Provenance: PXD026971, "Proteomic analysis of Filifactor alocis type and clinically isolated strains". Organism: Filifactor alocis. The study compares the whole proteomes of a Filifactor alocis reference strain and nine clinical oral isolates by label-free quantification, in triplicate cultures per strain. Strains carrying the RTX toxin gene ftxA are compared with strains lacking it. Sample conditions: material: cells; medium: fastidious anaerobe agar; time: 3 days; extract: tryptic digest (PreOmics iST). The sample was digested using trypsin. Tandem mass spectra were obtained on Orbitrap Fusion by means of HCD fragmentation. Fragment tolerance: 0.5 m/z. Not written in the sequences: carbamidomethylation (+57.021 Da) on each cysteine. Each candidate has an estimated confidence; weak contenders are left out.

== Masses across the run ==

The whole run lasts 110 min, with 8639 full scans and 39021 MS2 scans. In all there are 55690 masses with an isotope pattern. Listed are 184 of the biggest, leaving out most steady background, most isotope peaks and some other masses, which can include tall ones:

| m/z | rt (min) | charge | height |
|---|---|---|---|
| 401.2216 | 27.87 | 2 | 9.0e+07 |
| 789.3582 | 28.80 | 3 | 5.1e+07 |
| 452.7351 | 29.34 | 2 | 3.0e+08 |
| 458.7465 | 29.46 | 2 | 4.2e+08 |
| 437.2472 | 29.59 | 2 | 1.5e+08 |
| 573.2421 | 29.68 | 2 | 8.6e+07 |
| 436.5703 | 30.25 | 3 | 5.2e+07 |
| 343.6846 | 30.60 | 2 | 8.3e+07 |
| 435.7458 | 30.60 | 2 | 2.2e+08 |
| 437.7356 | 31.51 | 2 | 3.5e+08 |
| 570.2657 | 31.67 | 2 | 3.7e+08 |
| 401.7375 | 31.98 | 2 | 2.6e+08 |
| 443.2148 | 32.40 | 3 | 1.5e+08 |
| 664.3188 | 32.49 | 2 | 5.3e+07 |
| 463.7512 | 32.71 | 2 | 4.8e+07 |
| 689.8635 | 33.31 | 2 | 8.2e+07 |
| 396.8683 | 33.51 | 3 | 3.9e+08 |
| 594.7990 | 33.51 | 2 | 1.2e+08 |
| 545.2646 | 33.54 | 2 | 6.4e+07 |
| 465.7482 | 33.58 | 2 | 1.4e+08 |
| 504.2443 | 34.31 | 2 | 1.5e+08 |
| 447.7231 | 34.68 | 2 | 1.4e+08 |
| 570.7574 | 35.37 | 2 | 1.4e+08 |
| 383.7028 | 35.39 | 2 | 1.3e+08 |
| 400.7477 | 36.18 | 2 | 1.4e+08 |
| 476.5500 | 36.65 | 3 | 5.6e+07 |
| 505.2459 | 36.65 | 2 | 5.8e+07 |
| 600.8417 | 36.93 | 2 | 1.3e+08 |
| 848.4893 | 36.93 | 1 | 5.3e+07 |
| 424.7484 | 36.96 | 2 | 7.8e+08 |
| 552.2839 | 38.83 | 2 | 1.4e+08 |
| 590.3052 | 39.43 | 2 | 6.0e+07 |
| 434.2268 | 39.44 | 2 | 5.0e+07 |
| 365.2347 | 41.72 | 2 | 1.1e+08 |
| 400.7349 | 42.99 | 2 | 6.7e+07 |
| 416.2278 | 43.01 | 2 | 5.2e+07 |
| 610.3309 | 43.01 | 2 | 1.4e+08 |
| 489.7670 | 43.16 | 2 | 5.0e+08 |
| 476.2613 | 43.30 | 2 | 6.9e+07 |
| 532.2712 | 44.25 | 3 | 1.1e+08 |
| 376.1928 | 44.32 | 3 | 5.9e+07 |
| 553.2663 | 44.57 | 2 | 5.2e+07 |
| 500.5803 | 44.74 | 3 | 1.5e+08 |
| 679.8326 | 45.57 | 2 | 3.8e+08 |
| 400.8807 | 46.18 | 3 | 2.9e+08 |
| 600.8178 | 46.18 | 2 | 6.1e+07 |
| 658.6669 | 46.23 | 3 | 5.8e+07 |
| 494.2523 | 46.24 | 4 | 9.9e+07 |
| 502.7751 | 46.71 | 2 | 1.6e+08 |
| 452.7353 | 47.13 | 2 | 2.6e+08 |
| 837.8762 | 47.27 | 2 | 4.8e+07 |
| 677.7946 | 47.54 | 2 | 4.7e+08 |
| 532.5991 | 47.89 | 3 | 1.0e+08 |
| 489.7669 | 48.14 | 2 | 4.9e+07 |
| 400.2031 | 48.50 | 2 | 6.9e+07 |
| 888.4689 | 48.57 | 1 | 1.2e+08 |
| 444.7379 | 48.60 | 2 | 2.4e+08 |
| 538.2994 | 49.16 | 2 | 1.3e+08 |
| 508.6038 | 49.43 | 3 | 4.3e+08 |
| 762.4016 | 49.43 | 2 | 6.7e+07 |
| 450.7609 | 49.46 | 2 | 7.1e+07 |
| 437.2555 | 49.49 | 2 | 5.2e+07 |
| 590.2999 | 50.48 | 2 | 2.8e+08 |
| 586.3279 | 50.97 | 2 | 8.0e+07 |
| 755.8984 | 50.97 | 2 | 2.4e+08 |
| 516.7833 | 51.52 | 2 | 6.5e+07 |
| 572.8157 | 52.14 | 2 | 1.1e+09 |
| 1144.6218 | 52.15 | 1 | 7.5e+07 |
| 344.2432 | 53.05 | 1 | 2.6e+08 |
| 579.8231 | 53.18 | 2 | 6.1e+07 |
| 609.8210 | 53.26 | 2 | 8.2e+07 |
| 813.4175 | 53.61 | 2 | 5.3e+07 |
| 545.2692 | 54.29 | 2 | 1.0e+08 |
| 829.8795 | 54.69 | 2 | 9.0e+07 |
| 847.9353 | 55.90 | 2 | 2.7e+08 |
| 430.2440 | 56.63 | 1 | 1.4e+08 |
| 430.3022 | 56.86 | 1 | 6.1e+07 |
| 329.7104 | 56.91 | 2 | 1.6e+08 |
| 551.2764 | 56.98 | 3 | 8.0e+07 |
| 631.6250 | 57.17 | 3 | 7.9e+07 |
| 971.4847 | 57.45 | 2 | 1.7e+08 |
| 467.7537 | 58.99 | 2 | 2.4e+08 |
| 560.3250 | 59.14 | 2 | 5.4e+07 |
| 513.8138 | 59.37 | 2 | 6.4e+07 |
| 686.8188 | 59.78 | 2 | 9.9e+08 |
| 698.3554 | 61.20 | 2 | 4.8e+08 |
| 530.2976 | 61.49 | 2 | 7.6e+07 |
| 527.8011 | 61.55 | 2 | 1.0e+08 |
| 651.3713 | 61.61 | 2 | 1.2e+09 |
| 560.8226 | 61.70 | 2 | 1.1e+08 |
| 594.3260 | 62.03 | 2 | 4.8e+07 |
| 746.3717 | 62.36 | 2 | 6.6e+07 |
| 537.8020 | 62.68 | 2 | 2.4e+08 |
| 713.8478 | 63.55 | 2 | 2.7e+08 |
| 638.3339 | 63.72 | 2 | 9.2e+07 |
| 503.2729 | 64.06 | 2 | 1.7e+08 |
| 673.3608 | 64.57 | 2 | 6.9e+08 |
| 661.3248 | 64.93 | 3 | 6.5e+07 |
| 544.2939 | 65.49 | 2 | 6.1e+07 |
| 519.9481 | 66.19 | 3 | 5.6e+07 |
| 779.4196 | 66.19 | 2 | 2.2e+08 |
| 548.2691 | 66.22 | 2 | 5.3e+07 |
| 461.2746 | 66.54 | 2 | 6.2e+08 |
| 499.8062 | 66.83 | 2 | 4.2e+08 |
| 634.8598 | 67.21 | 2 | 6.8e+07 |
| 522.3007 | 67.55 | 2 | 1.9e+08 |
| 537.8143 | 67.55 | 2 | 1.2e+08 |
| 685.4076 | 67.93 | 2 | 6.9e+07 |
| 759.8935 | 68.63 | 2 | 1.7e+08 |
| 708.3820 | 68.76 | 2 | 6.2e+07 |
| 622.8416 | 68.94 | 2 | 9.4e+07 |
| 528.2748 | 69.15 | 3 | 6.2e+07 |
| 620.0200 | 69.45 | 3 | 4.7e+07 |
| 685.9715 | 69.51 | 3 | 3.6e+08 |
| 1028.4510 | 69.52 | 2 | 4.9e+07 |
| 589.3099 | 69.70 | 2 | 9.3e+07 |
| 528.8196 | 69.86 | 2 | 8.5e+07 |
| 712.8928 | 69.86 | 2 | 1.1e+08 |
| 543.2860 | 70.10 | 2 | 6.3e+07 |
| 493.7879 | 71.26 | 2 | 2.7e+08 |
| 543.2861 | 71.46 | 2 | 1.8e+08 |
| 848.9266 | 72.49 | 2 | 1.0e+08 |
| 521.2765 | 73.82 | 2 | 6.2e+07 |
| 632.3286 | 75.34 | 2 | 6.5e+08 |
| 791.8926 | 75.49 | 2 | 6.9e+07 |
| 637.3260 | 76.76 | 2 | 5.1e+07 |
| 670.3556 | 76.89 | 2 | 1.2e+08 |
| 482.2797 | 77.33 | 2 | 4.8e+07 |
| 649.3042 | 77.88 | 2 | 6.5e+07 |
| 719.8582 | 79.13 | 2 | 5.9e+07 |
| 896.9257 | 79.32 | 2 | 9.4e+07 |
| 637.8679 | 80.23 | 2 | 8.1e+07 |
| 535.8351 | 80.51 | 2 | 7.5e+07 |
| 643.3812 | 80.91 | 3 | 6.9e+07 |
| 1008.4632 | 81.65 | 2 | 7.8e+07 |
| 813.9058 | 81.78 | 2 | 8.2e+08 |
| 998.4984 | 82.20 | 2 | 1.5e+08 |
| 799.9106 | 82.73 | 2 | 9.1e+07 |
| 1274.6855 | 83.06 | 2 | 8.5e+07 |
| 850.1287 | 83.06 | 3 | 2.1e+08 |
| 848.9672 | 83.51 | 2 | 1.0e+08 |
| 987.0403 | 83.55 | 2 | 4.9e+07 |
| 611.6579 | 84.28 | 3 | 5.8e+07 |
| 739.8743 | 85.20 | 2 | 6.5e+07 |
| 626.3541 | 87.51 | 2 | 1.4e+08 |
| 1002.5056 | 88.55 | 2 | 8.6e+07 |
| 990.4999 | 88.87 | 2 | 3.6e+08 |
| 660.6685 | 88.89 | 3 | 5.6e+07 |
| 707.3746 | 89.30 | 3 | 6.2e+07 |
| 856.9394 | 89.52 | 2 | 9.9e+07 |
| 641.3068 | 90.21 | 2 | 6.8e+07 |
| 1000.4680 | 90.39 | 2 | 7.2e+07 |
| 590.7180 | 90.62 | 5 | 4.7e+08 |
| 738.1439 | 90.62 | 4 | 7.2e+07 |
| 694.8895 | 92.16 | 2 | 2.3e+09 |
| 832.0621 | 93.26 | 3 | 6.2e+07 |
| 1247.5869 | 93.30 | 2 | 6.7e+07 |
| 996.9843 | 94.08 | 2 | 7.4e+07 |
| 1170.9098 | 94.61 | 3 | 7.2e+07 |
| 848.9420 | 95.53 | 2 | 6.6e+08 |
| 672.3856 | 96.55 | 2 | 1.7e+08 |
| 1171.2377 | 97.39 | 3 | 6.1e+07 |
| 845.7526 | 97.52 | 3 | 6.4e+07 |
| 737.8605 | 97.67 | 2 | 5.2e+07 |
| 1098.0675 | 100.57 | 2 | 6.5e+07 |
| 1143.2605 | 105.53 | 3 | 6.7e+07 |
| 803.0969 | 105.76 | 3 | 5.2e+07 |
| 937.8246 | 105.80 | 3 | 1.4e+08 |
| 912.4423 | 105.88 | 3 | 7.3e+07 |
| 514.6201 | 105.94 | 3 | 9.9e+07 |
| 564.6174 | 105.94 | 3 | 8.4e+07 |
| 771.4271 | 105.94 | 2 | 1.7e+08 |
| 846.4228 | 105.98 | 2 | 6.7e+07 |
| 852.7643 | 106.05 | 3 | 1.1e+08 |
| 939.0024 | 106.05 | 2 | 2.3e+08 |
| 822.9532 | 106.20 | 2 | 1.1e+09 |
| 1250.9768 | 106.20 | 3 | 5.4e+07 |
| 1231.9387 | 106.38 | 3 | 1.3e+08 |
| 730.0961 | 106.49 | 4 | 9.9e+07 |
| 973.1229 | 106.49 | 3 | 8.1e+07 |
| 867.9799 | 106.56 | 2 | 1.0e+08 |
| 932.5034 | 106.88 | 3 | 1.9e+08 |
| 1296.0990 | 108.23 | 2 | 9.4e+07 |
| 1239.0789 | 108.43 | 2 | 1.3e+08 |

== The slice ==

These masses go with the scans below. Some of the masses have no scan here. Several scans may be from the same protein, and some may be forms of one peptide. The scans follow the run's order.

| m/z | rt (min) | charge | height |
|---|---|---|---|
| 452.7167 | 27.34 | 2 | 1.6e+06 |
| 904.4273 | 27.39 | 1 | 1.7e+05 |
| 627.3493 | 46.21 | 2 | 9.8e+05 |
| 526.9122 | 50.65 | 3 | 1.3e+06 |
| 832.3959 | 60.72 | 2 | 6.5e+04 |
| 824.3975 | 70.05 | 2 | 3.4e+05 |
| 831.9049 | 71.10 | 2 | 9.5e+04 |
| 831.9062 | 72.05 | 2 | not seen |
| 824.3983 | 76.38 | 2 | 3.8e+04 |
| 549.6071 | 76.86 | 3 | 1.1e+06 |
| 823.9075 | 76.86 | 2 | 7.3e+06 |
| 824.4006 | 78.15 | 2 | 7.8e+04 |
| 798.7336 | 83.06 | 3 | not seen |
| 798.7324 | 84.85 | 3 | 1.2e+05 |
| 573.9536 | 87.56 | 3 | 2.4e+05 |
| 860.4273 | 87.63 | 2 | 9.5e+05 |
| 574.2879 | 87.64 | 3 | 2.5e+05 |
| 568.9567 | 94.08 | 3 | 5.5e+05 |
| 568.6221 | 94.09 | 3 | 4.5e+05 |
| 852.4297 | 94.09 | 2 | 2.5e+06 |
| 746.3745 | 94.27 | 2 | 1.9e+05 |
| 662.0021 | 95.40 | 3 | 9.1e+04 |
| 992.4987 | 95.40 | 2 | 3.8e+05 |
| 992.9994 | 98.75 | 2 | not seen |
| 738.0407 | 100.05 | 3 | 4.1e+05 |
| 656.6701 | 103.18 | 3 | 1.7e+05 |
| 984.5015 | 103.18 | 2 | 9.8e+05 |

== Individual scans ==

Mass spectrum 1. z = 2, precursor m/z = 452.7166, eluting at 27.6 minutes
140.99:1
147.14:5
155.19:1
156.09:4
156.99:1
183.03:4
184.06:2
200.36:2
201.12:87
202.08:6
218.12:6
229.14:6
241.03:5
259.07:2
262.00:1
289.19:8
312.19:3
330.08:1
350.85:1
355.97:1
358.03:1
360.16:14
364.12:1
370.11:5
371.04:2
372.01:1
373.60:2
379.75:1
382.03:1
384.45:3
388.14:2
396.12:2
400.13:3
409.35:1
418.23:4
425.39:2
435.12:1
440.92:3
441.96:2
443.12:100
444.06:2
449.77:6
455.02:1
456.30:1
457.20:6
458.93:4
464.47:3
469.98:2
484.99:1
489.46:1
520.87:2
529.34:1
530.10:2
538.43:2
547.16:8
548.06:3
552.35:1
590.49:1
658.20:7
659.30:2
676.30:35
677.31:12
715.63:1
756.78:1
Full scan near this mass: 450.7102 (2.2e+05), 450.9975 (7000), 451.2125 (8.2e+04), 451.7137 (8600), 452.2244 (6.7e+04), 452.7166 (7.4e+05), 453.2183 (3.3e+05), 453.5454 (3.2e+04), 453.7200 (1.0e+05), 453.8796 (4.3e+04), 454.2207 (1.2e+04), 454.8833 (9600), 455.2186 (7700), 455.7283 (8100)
Peptide call: DIEEEAAK
Estimated confidence: 99%
Peaks accounted for: 147.14 = y1+, 201.12 = a2+, 218.12 = y2+, 229.14 = b2+, 289.19 = y3+, 400.13 = y4-H2O+, 418.23 = y4+, 676.30 = y6+, 677.31 = y6+ isotope

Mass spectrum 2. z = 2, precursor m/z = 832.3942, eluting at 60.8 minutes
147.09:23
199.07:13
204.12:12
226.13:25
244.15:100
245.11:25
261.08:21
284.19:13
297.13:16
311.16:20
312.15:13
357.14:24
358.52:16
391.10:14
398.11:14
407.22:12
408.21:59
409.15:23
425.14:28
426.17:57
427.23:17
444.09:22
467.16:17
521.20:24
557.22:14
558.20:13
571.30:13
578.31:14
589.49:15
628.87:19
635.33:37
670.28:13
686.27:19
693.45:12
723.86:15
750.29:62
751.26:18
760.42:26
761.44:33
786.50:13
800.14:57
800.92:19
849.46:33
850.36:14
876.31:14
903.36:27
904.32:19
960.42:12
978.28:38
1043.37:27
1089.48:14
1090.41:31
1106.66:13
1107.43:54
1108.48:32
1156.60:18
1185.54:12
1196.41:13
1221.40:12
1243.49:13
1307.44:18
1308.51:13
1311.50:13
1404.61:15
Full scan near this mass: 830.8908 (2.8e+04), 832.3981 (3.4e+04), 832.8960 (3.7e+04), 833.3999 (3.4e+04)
Peptide call: ENLSIEEVN[Deamidated]NLM[Oxidation]NK
Estimated confidence: 95%
Peaks accounted for: 147.09 = y1+, 226.13 = b2-H2O+, 244.15 = b2+, 261.08 = y2+, 357.14 = b3+, 391.10 = y3-NH3+, 408.21 = y3+, 409.15 = y3+ isotope, 425.14 = y7++, 426.17 = b4-H2O+, 444.09 = b4+, 521.20 = y4+, 557.22 = b5+, 635.33 = y5+, 686.27 = b6+, 750.29 = y6+, 751.26 = y6+ isotope, 849.46 = y7+, 850.36 = y7+ isotope, 960.42 = y8-H2O+, 978.28 = y8+, 1089.48 = y9-H2O+, 1090.41 = y9-NH3+, 1107.43 = y9+, 1108.48 = y9+ isotope, 1307.44 = y11+, 1308.51 = y11+ isotope

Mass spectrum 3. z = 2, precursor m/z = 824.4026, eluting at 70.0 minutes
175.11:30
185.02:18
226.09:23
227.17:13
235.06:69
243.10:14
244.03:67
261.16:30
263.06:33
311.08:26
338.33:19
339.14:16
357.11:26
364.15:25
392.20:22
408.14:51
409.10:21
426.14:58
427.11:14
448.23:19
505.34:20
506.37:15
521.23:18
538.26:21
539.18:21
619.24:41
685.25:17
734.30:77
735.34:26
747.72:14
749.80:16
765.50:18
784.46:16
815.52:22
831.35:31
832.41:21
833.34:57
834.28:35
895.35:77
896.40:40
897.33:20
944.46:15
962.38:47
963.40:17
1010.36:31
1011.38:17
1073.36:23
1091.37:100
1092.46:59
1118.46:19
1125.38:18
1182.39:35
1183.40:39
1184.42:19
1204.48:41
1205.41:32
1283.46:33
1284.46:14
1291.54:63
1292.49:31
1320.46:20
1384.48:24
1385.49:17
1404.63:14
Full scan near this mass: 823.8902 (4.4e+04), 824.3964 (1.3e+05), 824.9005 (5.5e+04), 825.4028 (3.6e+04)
Relative to scan 2, this peptide measures about 15.98 Da lighter. The peaks in common include scan 2's b2+, b3+ and y2+. Shifted by that mass: that scan's y3+ to 392.20, y4+ to 505.34, y5+ to 619.24, y6+ to 734.30, y7+ to 833.34.
Peptide call: ENLSIEEVN[Deamidated]NLMNK
Estimated confidence: 90%
Other possibilities: ENLSIEEVNN[Deamidated]LMNK, 10%
Peaks accounted for under the best match: 226.09 = b2-H2O+, 243.10 = y2-H2O+, 244.03 = b2+, 261.16 = y2+, 357.11 = b3+, 392.20 = y3+, 426.14 = b4-H2O+, 505.34 = y4+, 619.24 = y5+, 734.30 = y6+, 735.34 = y6+ isotope, 815.52 = parent-H2O++, 833.34 = y7+, 834.28 = y7+ isotope, 944.46 = y8-H2O+, 962.38 = y8+, 963.40 = y8+ isotope, 1091.37 = y9+, 1092.46 = y9+ isotope, 1125.38 = b10-H2O+, 1204.48 = y10+, 1205.41 = y10+ isotope, 1291.54 = y11+, 1292.49 = y11+ isotope, 1404.63 = y12+

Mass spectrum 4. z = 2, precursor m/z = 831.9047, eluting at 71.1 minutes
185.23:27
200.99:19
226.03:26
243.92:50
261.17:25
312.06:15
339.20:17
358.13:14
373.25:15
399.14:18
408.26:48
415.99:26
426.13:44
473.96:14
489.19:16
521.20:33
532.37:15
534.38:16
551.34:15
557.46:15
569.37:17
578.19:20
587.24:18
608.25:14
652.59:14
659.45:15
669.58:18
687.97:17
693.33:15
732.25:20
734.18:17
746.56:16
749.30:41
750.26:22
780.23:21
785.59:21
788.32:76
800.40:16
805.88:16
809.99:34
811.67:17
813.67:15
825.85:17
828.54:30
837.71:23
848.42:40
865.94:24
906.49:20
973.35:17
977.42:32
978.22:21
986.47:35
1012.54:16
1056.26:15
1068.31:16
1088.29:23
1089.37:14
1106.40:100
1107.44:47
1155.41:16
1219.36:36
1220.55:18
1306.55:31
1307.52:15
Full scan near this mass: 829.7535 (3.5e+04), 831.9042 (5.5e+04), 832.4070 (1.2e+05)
Compared with scan 2, this peptide measures about 0.98 Da lighter. Recurring here: scan 2's b2+, y2+, y3+ and y4+.
Peptide call: ENLSIEEVNNLM[Oxidation]NK
Estimated confidence: 99%
Peaks accounted for: 226.03 = b2-H2O+, 243.92 = b2+, 261.17 = y2+, 339.20 = b3-H2O+, 408.26 = y3+, 426.13 = b4-H2O+, 489.19 = y8++, 521.20 = y4+, 732.25 = y6-NH3+, 749.30 = y6+, 750.26 = y6+ isotope, 848.42 = y7+, 977.42 = y8+, 1106.40 = y9+, 1107.44 = y9+ isotope, 1219.36 = y10+, 1220.55 = y10+ isotope, 1306.55 = y11+, 1307.52 = y11+ isotope

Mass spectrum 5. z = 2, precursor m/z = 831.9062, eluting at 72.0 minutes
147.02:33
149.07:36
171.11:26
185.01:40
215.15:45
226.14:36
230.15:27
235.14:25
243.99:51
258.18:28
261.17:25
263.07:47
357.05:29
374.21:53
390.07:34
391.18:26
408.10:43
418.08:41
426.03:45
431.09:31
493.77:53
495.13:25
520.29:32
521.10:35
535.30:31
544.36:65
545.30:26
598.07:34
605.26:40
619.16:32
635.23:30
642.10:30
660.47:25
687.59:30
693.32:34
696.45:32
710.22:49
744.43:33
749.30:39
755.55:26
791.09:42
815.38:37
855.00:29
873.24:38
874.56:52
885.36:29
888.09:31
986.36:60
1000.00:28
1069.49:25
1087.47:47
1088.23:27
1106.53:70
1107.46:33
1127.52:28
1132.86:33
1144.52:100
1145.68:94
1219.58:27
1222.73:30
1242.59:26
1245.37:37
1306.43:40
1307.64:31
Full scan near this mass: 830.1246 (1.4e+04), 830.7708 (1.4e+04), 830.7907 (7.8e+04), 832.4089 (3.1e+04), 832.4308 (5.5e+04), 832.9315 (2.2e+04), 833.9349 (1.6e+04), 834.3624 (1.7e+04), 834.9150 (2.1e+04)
Same precursor as scan 4. Recurring here: scan 4's b2+, y2+, y3+, y4+, y6+, y9+, y10+ and y11+.
Peptide call: ENLSIEEVNNLM[Oxidation]NK
Estimated confidence: 99%
Peaks accounted for: 147.02 = y1+, 243.99 = b2+, 261.17 = y2+, 357.05 = b3+, 390.07 = y3-H2O+, 408.10 = y3+, 521.10 = y4+, 635.23 = y5+, 710.22 = y12++, 749.30 = y6+, 815.38 = b7+, 1106.53 = y9+, 1107.46 = y9+ isotope, 1219.58 = y10+, 1306.43 = y11+

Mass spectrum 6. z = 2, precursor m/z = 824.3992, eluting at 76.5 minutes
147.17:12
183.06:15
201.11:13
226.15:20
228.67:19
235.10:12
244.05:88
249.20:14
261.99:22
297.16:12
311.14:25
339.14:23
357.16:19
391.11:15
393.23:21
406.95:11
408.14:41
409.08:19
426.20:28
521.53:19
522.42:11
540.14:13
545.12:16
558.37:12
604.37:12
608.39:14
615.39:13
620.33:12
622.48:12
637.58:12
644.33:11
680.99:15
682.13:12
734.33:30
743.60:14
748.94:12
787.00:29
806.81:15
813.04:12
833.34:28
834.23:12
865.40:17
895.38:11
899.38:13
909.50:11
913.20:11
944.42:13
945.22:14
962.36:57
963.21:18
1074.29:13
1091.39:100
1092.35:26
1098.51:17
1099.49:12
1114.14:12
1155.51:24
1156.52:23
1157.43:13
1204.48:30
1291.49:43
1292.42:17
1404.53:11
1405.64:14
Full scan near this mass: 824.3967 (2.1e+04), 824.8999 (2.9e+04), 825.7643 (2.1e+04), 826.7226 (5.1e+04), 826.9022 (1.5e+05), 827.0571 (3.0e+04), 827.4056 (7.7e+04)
Same precursor as scan 3, but 6 min later. A modification may sit on another residue here, which would move the fragments between the two sites. The peaks in common include that scan's b3+, y6+, y7+, y8+, y9+, y10+, y11+ and y12+.
Peptide call: ENLSIEEVNNLMN[Deamidated]K
Estimated confidence: 99%
Peaks accounted for: 147.17 = y1+, 244.05 = b2+, 261.99 = y2+, 339.14 = b3-H2O+, 357.16 = b3+, 393.23 = y3+, 426.20 = b4-H2O+, 540.14 = b5-NH3+, 620.33 = y5+, 734.33 = y6+, 833.34 = y7+, 834.23 = y7+ isotope, 962.36 = y8+, 963.21 = y8+ isotope, 1091.39 = y9+, 1092.35 = y9+ isotope, 1204.48 = y10+, 1291.49 = y11+, 1292.42 = y11+ isotope, 1404.53 = y12+

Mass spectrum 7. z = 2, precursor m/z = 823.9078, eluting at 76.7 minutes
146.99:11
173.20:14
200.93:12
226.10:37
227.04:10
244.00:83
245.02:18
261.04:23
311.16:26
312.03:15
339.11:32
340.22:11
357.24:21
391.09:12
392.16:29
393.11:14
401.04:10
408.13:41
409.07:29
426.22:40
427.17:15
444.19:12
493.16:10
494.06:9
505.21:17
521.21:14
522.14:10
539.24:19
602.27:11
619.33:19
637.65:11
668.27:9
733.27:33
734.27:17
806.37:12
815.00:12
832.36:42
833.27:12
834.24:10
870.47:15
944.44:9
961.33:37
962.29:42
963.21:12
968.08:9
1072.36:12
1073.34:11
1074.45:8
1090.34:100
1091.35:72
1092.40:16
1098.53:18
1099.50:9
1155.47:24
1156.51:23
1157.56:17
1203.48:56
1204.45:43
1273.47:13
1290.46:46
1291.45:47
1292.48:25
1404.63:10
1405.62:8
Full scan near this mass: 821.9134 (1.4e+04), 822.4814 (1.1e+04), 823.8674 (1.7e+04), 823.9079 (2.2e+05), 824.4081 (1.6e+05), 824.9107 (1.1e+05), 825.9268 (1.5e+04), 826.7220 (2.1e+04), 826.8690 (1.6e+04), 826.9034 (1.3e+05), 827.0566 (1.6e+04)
Against scan 6, this peptide measures about 0.98 Da lighter. Shared peaks include scan 6's b2+, b3+ and y1+.
Peptide call: ENLSIEEVNNLMNK
Estimated confidence: 99%
Peaks accounted for: 146.99 = y1+, 226.10 = b2-H2O+, 244.00 = b2+, 261.04 = y2+, 339.11 = b3-H2O+, 357.24 = b3+, 392.16 = y3+, 426.22 = b4-H2O+, 444.19 = b4+, 505.21 = y4+, 539.24 = b5-H2O+, 602.27 = y10++ or y5-NH3+, 619.33 = y5+, 668.27 = b6-H2O+, 733.27 = y6+, 734.27 = y6+ isotope, 815.00 = parent-H2O++, 832.36 = y7+, 833.27 = y7+ isotope, 944.44 = y8-NH3+, 961.33 = y8+, 1072.36 = y9-H2O+, 1090.34 = y9+, 1091.35 = y9+ isotope, 1203.48 = y10+, 1204.45 = y10+ isotope, 1273.47 = y11-NH3+, 1290.46 = y11+

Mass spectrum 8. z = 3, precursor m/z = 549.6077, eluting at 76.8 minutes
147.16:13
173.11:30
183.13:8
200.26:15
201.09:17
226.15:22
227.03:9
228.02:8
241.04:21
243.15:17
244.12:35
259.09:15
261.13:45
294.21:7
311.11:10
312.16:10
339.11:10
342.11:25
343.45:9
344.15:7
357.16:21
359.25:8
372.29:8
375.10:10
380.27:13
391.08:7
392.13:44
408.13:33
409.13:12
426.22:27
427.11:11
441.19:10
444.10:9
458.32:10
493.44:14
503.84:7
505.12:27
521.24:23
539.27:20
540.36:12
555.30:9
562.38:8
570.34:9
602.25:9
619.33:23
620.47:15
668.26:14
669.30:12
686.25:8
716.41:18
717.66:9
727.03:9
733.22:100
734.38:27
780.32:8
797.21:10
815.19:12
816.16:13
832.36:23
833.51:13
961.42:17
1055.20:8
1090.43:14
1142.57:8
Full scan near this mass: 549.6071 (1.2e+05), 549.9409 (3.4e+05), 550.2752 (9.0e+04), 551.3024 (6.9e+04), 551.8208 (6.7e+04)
Same neutral mass as scan 7, at another charge and at about the same time. Recurring here: that scan's y2+, y3+, y4+, y5+, y6+, y7+, y8+ and y9+.
Peptide call: ENLSIEEVNNLMNK
Estimated confidence: 99%
Peaks accounted for: 147.16 = y1+, 244.12 = b2+, 261.13 = y2+, 339.11 = b3-H2O+, 344.15 = b6++, 357.16 = b3+, 375.10 = y3-NH3+, 392.13 = y3+, 408.13 = b7++, 426.22 = b4-H2O+, 444.10 = b4+, 505.12 = y4+, 539.27 = b5-H2O+, 602.25 = y10++ or y5-NH3+, 619.33 = y5+, 668.26 = b6-H2O+, 686.25 = b6+, 733.22 = y6+, 734.38 = y6+ isotope, 832.36 = y7+, 833.51 = y7+ isotope, 961.42 = y8+, 1090.43 = y9+, 1142.57 = b10+

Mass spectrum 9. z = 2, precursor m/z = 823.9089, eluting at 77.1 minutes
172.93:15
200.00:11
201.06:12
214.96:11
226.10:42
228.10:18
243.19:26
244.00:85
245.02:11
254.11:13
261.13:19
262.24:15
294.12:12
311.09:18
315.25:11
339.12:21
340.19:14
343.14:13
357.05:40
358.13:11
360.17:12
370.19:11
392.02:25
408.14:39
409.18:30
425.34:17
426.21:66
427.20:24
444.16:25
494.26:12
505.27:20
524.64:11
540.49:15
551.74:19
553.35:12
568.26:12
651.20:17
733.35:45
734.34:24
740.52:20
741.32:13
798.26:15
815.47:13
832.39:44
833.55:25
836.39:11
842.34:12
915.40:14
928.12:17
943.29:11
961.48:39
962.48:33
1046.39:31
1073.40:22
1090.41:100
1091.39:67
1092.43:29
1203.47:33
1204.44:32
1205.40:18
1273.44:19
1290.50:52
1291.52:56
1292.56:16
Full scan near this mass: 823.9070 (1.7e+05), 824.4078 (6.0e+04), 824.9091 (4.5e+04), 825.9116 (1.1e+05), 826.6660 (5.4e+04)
The same neutral mass as scan 8, at another charge and at about the same time. Shared peaks include scan 8's b4+, y2+, y3+, y4+, y6+, y7+, y8+ and y9+.
Peptide call: ENLSIEEVNNLMNK
Estimated confidence: 99%
Peaks accounted for: 244.00 = b2+, 261.13 = y2+, 339.12 = b3-H2O+, 357.05 = b3+, 358.13 = b3+ isotope, 392.02 = y3+, 444.16 = b4+, 505.27 = y4+, 733.35 = y6+, 734.34 = y6+ isotope, 798.26 = b7-NH3+, 832.39 = y7+, 833.55 = y7+ isotope, 961.48 = y8+, 1073.40 = y9-NH3+, 1090.41 = y9+, 1091.39 = y9+ isotope, 1203.47 = y10+, 1290.50 = y11+

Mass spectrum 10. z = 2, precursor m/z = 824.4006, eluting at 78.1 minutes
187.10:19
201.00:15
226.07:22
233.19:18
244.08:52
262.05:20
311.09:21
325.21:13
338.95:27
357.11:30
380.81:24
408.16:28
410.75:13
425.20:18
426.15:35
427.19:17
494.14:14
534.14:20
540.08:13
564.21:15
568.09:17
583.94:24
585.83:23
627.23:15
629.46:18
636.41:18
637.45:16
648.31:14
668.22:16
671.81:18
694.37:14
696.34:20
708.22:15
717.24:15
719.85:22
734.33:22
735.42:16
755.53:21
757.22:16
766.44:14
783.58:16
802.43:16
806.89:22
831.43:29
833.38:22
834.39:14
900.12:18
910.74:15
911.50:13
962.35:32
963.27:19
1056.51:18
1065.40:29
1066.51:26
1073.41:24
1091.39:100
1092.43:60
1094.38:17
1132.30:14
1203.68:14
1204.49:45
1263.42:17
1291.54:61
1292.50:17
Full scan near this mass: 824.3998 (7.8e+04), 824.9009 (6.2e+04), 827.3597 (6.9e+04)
Same precursor as scan 6, but 2 min later. Shared peaks include that scan's b3+, y2+, y6+, y7+, y8+, y9+, y10+ and y11+.
Peptide call: ENLSIEEVNNLMN[Deamidated]K
Estimated confidence: 90%
Other possibilities: ENLSIEEVNN[Deamidated]LMNK, 5%
Peaks accounted for under the best match: 226.07 = b2-H2O+, 244.08 = b2+ or y2-H2O+, 262.05 = y2+, 357.11 = b3+, 426.15 = b4-H2O+, 668.22 = b6-H2O+, 717.24 = y6-NH3+, 734.33 = y6+, 833.38 = y7+, 834.39 = y7+ isotope, 962.35 = y8+, 963.27 = y8+ isotope, 1073.41 = y9-H2O+, 1091.39 = y9+, 1092.43 = y9+ isotope, 1204.49 = y10+, 1291.54 = y11+, 1292.50 = y11+ isotope

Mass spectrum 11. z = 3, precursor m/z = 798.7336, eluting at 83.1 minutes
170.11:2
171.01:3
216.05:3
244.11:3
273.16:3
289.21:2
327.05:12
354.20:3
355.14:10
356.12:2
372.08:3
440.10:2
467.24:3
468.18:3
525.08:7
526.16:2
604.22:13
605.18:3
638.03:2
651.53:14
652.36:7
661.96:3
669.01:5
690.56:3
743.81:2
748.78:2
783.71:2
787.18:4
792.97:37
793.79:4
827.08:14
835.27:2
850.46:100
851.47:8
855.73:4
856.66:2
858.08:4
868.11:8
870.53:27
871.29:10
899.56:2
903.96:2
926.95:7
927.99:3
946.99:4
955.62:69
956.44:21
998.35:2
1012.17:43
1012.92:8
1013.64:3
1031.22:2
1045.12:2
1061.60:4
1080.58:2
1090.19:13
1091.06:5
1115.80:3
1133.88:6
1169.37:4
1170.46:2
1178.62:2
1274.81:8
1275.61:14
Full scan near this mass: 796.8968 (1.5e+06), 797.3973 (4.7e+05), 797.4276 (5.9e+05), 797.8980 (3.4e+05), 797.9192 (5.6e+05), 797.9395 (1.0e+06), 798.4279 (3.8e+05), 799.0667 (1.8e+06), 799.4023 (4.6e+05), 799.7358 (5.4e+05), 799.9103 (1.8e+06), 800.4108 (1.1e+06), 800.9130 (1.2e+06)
Peptide call: QSGVLGLSGVSSDFRDIEEEAAK
Estimated confidence: 99%
Peaks accounted for: 216.05 = b2+, 273.16 = b3+, 289.21 = y3+, 354.20 = b4-H2O+, 355.14 = b4-NH3+, 356.12 = b4-NH3+ isotope, 372.08 = b4+, 467.24 = b5-H2O+, 604.22 = y10++, 661.96 = y11++, 748.78 = y13++, 792.97 = parent-H2O+++, 827.08 = y15++, 870.53 = y16++ or a10+, 926.95 = y17++, 955.62 = y18++, 1012.17 = y19++, 1061.60 = y20++, 1090.19 = y21++

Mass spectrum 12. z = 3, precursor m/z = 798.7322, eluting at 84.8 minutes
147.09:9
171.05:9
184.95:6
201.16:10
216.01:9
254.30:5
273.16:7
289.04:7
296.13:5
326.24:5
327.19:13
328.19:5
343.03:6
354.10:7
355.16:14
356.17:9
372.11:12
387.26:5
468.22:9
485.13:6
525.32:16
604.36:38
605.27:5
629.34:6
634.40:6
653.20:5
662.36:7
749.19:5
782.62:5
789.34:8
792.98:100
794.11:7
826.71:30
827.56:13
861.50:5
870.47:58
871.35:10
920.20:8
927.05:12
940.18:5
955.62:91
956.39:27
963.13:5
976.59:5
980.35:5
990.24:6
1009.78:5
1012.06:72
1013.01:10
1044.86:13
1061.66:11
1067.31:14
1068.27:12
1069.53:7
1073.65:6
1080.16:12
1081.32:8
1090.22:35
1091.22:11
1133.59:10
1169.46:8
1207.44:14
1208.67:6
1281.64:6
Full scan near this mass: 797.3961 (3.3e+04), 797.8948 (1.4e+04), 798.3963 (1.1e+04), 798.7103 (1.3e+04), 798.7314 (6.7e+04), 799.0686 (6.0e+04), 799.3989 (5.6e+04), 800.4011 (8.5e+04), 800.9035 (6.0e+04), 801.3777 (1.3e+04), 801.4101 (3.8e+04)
The same precursor as scan 11, but 2 min later. Shared peaks include that scan's y10++, y13++, y15++, y17++, y18++, y19++, y20++ and y21++.
Peptide call: QSGVLGLSGVSSDFRDIEEEAAK
Estimated confidence: 99%
Peaks accounted for: 147.09 = y1+, 201.16 = y2-NH3+, 216.01 = b2+, 273.16 = b3+, 289.04 = y3+, 354.10 = b4-H2O+, 355.16 = b4-NH3+, 372.11 = b4+, 468.22 = b5-NH3+, 485.13 = b5+, 525.32 = b6-NH3+, 604.36 = y10++, 749.19 = y13++, 792.98 = parent-H2O+++, 826.71 = y15++, 861.50 = y16-H2O++, 870.47 = y16++, 927.05 = y17++, 955.62 = y18++, 1012.06 = y19++, 1044.86 = b20-H2O++ or b20-NH3++, 1061.66 = y20++, 1080.16 = b21-H2O++, 1090.22 = y21++, 1133.59 = y22++, 1207.44 = y10+

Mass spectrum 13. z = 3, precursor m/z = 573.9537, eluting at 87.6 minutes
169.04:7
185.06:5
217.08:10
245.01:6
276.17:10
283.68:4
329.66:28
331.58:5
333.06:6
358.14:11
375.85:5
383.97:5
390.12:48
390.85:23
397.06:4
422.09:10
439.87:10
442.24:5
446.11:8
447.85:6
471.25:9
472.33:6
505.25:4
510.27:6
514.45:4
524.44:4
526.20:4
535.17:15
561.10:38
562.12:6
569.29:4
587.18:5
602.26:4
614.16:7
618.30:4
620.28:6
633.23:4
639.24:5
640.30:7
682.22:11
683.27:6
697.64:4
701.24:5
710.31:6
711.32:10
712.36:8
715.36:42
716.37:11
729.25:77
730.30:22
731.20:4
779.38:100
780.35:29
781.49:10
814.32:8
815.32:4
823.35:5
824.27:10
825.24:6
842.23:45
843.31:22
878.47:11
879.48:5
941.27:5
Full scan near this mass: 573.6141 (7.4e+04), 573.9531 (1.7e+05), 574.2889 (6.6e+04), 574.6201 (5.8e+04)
Peptide call: CGDIDPAIVPFLM[Oxidation]QK
Estimated confidence: 99%
Peaks accounted for: 329.66 = b6++, 333.06 = b3+, 390.12 = y6++, 422.09 = y3+, 439.87 = y7++, 446.11 = b4+, 471.25 = b9++, 535.17 = y4+, 561.10 = b5+, 562.12 = b5+ isotope, 682.22 = y5+, 729.25 = b7+, 730.30 = b7+ isotope, 779.38 = y6+, 824.27 = b8-H2O+, 825.24 = b8-H2O+ isotope, 842.23 = b8+, 843.31 = b8+ isotope, 878.47 = y7+, 879.48 = y7+ isotope, 941.27 = b9+

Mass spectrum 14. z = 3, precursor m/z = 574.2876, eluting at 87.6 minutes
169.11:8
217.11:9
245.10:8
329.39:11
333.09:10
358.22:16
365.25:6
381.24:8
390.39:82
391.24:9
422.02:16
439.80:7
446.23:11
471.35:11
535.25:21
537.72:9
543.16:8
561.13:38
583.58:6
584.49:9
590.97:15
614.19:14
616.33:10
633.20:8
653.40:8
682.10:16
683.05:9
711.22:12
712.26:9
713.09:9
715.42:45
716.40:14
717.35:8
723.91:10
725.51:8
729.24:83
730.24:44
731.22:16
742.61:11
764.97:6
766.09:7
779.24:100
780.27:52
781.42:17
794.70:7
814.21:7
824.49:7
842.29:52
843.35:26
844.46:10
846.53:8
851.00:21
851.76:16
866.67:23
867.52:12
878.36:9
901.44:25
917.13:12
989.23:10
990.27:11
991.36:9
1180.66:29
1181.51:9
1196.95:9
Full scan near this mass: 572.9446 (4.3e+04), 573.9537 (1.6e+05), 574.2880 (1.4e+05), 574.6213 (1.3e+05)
Peptide call: CGDIDPAIVPFLM[Oxidation]QK picked at isotope +1
Estimated confidence: 99%
Peaks accounted for: 333.09 = b3+, 365.25 = b7++, 390.39 = y6++, 422.02 = y3+ or b8++, 439.80 = y7++, 446.23 = b4+, 471.35 = b9++, 535.25 = y4+, 543.16 = b5-H2O+, 561.13 = b5+, 711.22 = b7-H2O+, 729.24 = b7+, 730.24 = b7+ isotope, 779.24 = y6+, 780.27 = y6+ isotope, 842.29 = b8+, 843.35 = b8+ isotope, 878.36 = y7+

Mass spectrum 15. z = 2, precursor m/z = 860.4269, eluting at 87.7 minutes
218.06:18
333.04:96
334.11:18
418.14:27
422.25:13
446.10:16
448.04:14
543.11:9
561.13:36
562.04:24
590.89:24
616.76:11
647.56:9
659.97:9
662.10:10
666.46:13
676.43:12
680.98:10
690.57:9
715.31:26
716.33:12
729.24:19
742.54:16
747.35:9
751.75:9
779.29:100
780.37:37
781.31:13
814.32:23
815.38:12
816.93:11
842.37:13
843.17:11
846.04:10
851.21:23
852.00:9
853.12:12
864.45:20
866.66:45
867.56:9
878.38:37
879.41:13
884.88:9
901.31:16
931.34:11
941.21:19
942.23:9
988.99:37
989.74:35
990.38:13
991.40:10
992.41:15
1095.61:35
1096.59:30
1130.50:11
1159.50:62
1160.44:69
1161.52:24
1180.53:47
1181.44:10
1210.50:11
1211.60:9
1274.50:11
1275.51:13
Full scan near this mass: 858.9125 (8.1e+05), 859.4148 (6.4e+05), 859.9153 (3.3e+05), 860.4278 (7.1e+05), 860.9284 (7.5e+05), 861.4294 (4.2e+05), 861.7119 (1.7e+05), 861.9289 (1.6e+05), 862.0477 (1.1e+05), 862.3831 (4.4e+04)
The same neutral mass as scan 13, in a different charge state and at about the same time. Shared peaks include scan 13's b3+, b4+, b5+, b7+, b8+, y3+, y6+ and y7+.
Peptide call: CGDIDPAIVPFLM[Oxidation]QK
Estimated confidence: 99%
Peaks accounted for: 218.06 = b2+, 333.04 = b3+, 418.14 = a4+, 422.25 = y3+, 446.10 = b4+, 543.11 = b5-H2O+, 561.13 = b5+, 729.24 = b7+, 779.29 = y6+, 780.37 = y6+ isotope, 814.32 = a8+, 842.37 = b8+, 851.21 = parent-H2O++, 878.38 = y7+, 879.41 = y7+ isotope, 1159.50 = y10+, 1274.50 = y11+

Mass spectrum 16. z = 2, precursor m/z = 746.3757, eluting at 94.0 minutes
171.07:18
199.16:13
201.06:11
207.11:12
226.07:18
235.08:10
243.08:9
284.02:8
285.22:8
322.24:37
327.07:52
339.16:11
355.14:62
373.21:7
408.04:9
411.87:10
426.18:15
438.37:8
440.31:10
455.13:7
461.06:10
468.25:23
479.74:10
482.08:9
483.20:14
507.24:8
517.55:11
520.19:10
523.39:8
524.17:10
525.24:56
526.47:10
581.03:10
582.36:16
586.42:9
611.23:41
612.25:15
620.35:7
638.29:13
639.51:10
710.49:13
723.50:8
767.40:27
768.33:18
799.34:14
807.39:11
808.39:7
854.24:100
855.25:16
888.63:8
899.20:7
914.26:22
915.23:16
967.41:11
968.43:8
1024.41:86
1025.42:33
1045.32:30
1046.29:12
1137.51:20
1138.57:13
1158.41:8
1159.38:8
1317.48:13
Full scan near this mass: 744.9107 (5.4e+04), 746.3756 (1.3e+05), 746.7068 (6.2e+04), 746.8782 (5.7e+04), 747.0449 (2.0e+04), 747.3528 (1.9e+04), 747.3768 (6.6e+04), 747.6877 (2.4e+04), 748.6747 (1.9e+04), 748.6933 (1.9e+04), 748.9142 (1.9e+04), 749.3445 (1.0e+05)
Peptide call: [Gln->pyro-Glu]-QSGVLGLSGVSSDFR
Estimated confidence: 99%
Peaks accounted for: 171.07 = a2+, 199.16 = b2+, 322.24 = y2+, 327.07 = a4+, 355.14 = b4+, 440.31 = a5+, 468.25 = b5+, 524.17 = y4+, 525.24 = b6+, 611.23 = y5+, 612.25 = y5+ isotope, 620.35 = b7-H2O+, 638.29 = b7+, 710.49 = y6+, 767.40 = y7+, 854.24 = y8+, 855.25 = y8+ isotope, 967.41 = y9+, 1024.41 = y10+, 1025.42 = y10+ isotope, 1137.51 = y11+, 1138.57 = y11+ isotope, 1317.48 = b14+

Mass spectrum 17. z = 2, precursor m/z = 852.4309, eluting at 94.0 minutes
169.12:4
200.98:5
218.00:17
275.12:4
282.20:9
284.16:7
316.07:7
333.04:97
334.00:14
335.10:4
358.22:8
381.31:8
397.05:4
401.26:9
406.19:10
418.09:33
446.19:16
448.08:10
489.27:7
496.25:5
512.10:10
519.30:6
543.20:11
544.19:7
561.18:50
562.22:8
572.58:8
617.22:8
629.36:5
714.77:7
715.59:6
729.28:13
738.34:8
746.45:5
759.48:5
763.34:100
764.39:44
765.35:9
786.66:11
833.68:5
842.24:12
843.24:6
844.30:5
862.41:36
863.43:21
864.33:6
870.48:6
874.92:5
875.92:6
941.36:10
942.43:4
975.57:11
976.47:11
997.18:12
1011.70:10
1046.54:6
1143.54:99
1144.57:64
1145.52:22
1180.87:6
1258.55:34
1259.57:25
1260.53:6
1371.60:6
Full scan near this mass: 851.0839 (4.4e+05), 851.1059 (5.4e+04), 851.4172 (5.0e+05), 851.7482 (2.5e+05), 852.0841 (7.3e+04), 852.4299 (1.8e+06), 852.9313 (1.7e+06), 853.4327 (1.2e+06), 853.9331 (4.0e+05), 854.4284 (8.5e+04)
Compared with scan 15, this peptide measures about 15.99 Da lighter. The peaks in common include that scan's b2+, b3+, b4+, b5+, b7+ and b8+. Moved by the same mass: scan 15's y3+ to 406.19, y6+ to 763.34, y7+ to 862.41, y10+ to 1143.54, y11+ to 1258.55.
Peptide call: CGDIDPAIVPFLMQK
Estimated confidence: 99%
Peaks accounted for: 200.98 = b2-NH3+, 218.00 = b2+, 275.12 = y2+, 333.04 = b3+, 406.19 = y3+, 418.09 = a4+, 446.19 = b4+, 519.30 = y4+, 543.20 = b5-H2O+, 561.18 = b5+, 562.22 = b5+ isotope, 729.28 = b7+, 746.45 = y6-NH3+, 763.34 = y6+, 764.39 = y6+ isotope, 842.24 = b8+, 843.24 = b8+ isotope, 862.41 = y7+, 863.43 = y7+ isotope, 941.36 = b9+, 942.43 = b9+ isotope, 975.57 = y8+, 1046.54 = y9+, 1143.54 = y10+, 1144.57 = y10+ isotope, 1258.55 = y11+, 1259.57 = y11+ isotope, 1371.60 = y12+

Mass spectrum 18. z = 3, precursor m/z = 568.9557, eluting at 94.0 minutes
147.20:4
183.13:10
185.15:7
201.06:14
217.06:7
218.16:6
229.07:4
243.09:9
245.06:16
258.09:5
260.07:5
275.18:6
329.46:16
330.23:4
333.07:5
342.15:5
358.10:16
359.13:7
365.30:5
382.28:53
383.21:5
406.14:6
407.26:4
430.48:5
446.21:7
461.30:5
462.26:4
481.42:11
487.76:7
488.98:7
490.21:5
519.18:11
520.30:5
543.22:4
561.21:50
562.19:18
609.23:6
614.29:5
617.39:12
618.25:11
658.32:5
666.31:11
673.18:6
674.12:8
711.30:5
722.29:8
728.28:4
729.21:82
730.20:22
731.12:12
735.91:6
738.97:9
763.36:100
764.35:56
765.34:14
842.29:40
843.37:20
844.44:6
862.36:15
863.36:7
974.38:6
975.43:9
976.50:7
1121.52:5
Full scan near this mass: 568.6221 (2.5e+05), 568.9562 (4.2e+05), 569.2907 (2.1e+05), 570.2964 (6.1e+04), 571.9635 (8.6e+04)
Peptide call: CGDIDPAIVPFLMQK picked at isotope +1
Estimated confidence: 99%
Peaks accounted for: 258.09 = y2-NH3+, 260.07 = y4++, 275.18 = y2+, 333.07 = b3+, 365.30 = b7++, 382.28 = y6++, 406.14 = y3+, 446.21 = b4+, 519.18 = y4+, 520.30 = y4+ isotope, 561.21 = b5+, 562.19 = b5+ isotope, 658.32 = b6+, 666.31 = y5+, 729.21 = b7+, 730.20 = b7+ isotope, 763.36 = y6+, 764.35 = y6+ isotope, 842.29 = b8+, 843.37 = b8+ isotope, 862.36 = y7+, 863.36 = y7+ isotope, 975.43 = y8+, 976.50 = y8+ isotope

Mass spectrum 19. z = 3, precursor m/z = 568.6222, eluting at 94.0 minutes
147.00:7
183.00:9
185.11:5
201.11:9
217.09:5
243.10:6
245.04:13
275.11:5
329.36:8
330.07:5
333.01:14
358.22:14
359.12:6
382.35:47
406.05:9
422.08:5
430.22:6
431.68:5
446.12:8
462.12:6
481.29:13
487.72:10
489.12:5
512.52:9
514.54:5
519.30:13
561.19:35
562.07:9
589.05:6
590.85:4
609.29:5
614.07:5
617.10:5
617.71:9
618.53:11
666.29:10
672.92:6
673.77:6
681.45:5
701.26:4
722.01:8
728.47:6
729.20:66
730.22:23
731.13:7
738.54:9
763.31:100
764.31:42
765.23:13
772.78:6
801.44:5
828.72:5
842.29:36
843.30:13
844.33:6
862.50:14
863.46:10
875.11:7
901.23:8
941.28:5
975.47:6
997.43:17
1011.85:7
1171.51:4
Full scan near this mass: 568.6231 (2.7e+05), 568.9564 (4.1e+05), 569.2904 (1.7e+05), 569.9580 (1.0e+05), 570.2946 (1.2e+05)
Same neutral mass as scan 17, at another charge and at about the same time. The peaks in common include that scan's b8+, b9+, y2+, y3+, y4+, y6+, y7+ and y8+.
Peptide call: CGDIDPAIVPFLMQK
Estimated confidence: 99%
Peaks accounted for: 147.00 = y1+, 275.11 = y2+, 333.01 = b3+, 382.35 = y6++, 406.05 = y3+, 431.68 = y7++, 446.12 = b4+, 462.12 = b9-H2O++, 519.30 = y4+, 561.19 = b5+, 562.07 = b5+ isotope, 666.29 = y5+, 729.20 = b7+, 730.22 = b7+ isotope, 763.31 = y6+, 764.31 = y6+ isotope, 842.29 = b8+, 843.30 = b8+ isotope, 862.50 = y7+, 941.28 = b9+, 975.47 = y8+

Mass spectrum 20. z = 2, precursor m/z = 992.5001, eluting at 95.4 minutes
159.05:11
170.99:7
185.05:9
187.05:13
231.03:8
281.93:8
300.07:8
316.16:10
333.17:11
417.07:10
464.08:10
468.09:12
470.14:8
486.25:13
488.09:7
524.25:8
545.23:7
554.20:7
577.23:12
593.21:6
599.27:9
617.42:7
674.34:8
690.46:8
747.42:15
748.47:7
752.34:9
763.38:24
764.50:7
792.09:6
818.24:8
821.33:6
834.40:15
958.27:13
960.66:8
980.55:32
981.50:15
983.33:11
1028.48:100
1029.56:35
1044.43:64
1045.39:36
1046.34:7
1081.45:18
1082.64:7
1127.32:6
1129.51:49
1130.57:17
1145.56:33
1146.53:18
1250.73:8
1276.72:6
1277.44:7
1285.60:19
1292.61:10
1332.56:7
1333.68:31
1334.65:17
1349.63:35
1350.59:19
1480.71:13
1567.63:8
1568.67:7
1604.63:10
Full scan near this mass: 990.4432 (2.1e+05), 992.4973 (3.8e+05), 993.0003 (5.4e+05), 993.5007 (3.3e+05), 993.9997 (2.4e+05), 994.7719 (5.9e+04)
Peptide call: SVETSMGFTPLAGLIM[Oxidation]GTR
Estimated confidence: 90%
Other possibilities: SVETSM[Oxidation]GFTPLAGLIMGTR, 5%
Peaks accounted for under the best match: 159.05 = a2+, 187.05 = b2+, 316.16 = b3+ or y3-NH3+, 333.17 = y3+, 417.07 = b4+, 486.25 = b5-H2O+, 593.21 = y5+, 674.34 = b7-H2O+, 763.38 = y7+, 764.50 = y7+ isotope, 821.33 = b8-H2O+, 834.40 = y8+, 983.33 = parent-H2O++, 1044.43 = y10+, 1045.39 = y10+ isotope, 1145.56 = y11+, 1146.53 = y11+ isotope, 1292.61 = y12+, 1332.56 = y13-NH3+, 1349.63 = y13+, 1350.59 = y13+ isotope, 1480.71 = y14+, 1567.63 = y15+, 1568.67 = y15+ isotope

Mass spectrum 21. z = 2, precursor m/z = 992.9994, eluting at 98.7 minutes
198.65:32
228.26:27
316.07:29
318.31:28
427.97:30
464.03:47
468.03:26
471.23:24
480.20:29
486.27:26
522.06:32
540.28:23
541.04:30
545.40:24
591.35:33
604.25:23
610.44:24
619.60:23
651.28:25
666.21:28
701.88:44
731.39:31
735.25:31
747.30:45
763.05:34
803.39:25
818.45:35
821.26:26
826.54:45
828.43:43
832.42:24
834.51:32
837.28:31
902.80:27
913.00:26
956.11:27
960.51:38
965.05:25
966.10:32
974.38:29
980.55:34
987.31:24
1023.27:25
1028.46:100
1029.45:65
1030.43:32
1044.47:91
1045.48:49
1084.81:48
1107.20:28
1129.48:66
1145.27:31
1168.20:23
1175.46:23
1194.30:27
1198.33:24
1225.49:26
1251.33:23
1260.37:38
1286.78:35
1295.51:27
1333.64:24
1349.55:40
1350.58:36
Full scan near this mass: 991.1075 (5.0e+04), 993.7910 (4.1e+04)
Peptide call: SVETSM[Oxidation]GFTPLAGLIMGTR picked at isotope +1
Estimated confidence: 90%
Peaks accounted for: 316.07 = b3+, 464.03 = y4+, 651.28 = b6+, 747.30 = y7+, 818.45 = y8+, 837.28 = b8-H2O+, 1028.46 = y10+, 1029.45 = y10+ isotope, 1129.48 = y11+, 1333.64 = y13+

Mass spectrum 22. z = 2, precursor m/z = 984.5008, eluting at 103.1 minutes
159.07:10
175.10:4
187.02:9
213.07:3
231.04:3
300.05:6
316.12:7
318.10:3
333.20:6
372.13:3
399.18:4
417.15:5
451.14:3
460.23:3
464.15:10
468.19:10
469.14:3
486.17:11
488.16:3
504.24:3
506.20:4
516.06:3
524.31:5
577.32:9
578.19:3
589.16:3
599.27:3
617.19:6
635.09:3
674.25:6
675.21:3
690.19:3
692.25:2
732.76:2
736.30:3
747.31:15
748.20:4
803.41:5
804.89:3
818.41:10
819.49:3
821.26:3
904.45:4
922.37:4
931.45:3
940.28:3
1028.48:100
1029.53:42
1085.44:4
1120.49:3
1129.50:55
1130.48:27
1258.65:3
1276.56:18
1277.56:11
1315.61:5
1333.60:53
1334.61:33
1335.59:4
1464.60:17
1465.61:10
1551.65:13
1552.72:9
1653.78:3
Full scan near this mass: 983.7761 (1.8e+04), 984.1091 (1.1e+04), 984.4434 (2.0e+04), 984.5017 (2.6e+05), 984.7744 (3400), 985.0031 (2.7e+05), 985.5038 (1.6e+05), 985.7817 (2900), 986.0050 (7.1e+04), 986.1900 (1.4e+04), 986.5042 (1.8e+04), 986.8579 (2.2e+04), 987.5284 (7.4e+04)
Compared with scan 20, the neutral mass is about 16.00 Da lighter. The peaks in common include that scan's b2+, b4+ and y3+. Moved by the same mass: that scan's y5+ to 577.32, y7+ to 747.31, y8+ to 818.41, y10+ to 1028.48, y11+ to 1129.50.
Peptide call: SVETSMGFTPLAGLIMGTR
Estimated confidence: 99%
Peaks accounted for: 159.07 = a2+, 175.10 = y1+, 187.02 = b2+, 333.20 = y3+, 399.18 = b4-H2O+, 417.15 = b4+, 464.15 = y4+, 486.17 = b5-H2O+, 504.24 = b5+, 577.32 = y5+, 578.19 = y5+ isotope, 617.19 = b6-H2O+, 635.09 = b6+, 674.25 = b7-H2O+, 690.19 = y6+, 692.25 = b7+, 732.76 = y14++, 747.31 = y7+, 748.20 = y7+ isotope, 818.41 = y8+, 819.49 = y8+ isotope, 821.26 = b8-H2O+, 922.37 = b9-H2O+, 931.45 = y9+, 940.28 = b9+, 1028.48 = y10+, 1029.53 = y10+ isotope, 1129.50 = y11+, 1130.48 = y11+ isotope, 1258.65 = y12-H2O+, 1276.56 = y12+, 1277.56 = y12+ isotope, 1315.61 = y13-H2O+, 1333.60 = y13+, 1334.61 = y13+ isotope, 1464.60 = y14+, 1465.61 = y14+ isotope, 1551.65 = y15+, 1552.72 = y15+ isotope

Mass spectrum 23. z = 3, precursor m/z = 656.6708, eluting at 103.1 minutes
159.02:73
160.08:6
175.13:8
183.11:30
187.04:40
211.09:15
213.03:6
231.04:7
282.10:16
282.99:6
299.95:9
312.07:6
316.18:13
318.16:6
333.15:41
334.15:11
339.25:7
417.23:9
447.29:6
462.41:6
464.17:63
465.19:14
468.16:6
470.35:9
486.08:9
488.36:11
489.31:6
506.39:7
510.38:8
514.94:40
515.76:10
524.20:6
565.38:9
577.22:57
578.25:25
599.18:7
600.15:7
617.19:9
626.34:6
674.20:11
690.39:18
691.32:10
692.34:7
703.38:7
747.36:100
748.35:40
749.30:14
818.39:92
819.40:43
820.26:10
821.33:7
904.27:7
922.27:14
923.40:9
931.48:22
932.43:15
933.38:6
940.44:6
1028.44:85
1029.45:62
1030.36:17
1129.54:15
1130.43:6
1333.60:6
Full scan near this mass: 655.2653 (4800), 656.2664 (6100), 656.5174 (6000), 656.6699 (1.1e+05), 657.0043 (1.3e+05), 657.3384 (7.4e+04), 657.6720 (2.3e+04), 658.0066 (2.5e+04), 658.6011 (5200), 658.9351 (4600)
The same neutral mass as scan 22, in a different charge state and at about the same time. The peaks in common include scan 22's y5+, y6+, y7+, y8+, y9+, y10+, y11+ and y13+.
Peptide call: SVETSMGFTPLAGLIMGTR
Estimated confidence: 99%
Peaks accounted for: 159.02 = a2+, 175.13 = y1+, 187.04 = b2+, 316.18 = b3+, 333.15 = y3+, 417.23 = b4+, 464.17 = y4+, 465.19 = y4+ isotope, 486.08 = b5-H2O+, 510.38 = b10-H2O++, 514.94 = y10++, 565.38 = y11++, 577.22 = y5+, 578.25 = y5+ isotope, 617.19 = b6-H2O+, 674.20 = b7-H2O+, 690.39 = y6+, 691.32 = y6+ isotope, 747.36 = y7+, 748.35 = y7+ isotope, 818.39 = y8+, 819.40 = y8+ isotope, 922.27 = b9-H2O+, 923.40 = b9-H2O+ isotope, 931.48 = y9+, 932.43 = y9+ isotope, 940.44 = b9+, 1028.44 = y10+, 1029.45 = y10+ isotope, 1129.54 = y11+, 1130.43 = y11+ isotope, 1333.60 = y13+

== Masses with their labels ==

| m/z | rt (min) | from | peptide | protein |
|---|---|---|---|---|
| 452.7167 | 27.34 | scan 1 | DIEEEAAK | ackA |
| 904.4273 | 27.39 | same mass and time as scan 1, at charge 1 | DIEEEAAK | ackA |
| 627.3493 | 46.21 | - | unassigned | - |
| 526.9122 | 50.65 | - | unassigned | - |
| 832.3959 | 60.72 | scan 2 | ENLSIEEVN[Deamidated]NLM[Oxidation]NK | ackA |
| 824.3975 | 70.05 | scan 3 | ENLSIEEVN[Deamidated]NLMNK (site uncertain) | ackA |
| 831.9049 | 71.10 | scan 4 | ENLSIEEVNNLM[Oxidation]NK | ackA |
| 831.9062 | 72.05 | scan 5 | ENLSIEEVNNLM[Oxidation]NK | ackA |
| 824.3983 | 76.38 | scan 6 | ENLSIEEVNNLMN[Deamidated]K | ackA |
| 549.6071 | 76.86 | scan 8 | ENLSIEEVNNLMNK | ackA |
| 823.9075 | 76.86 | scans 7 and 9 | ENLSIEEVNNLMNK | ackA |
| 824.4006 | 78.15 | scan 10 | ENLSIEEVNNLMN[Deamidated]K (site uncertain) | ackA |
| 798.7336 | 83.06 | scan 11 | QSGVLGLSGVSSDFRDIEEEAAK | ackA |
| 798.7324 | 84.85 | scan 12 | QSGVLGLSGVSSDFRDIEEEAAK | ackA |
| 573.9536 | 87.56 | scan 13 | CGDIDPAIVPFLM[Oxidation]QK | ackA |
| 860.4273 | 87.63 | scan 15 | CGDIDPAIVPFLM[Oxidation]QK | ackA |
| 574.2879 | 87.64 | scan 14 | CGDIDPAIVPFLM[Oxidation]QK picked at isotope +1 | ackA |
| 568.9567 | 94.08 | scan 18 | CGDIDPAIVPFLMQK picked at isotope +1 | ackA |
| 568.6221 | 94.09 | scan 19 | CGDIDPAIVPFLMQK | ackA |
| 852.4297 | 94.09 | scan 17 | CGDIDPAIVPFLMQK | ackA |
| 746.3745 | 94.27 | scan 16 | [Gln->pyro-Glu]-QSGVLGLSGVSSDFR | ackA |
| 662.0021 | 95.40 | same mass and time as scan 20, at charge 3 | SVETSMGFTPLAGLIM[Oxidation]GTR (site uncertain) | ackA |
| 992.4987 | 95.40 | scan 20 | SVETSMGFTPLAGLIM[Oxidation]GTR (site uncertain) | ackA |
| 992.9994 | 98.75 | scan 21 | SVETSM[Oxidation]GFTPLAGLIMGTR picked at isotope +1 | ackA |
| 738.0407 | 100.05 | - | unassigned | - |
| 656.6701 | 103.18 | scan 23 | SVETSMGFTPLAGLIMGTR | ackA |
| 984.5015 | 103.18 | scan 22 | SVETSMGFTPLAGLIMGTR | ackA |

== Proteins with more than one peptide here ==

- Scans 1, 2, 3, 4, 5, 6, 7, 8, 9, 10, 11, 12, 13, 14, 15, 16, 17, 18, 19, 20, 21, 22 and 23: 6 peptides of Acetate kinase (ackA, D6GU68). These scans cover residues 223-293 of its 397 residues.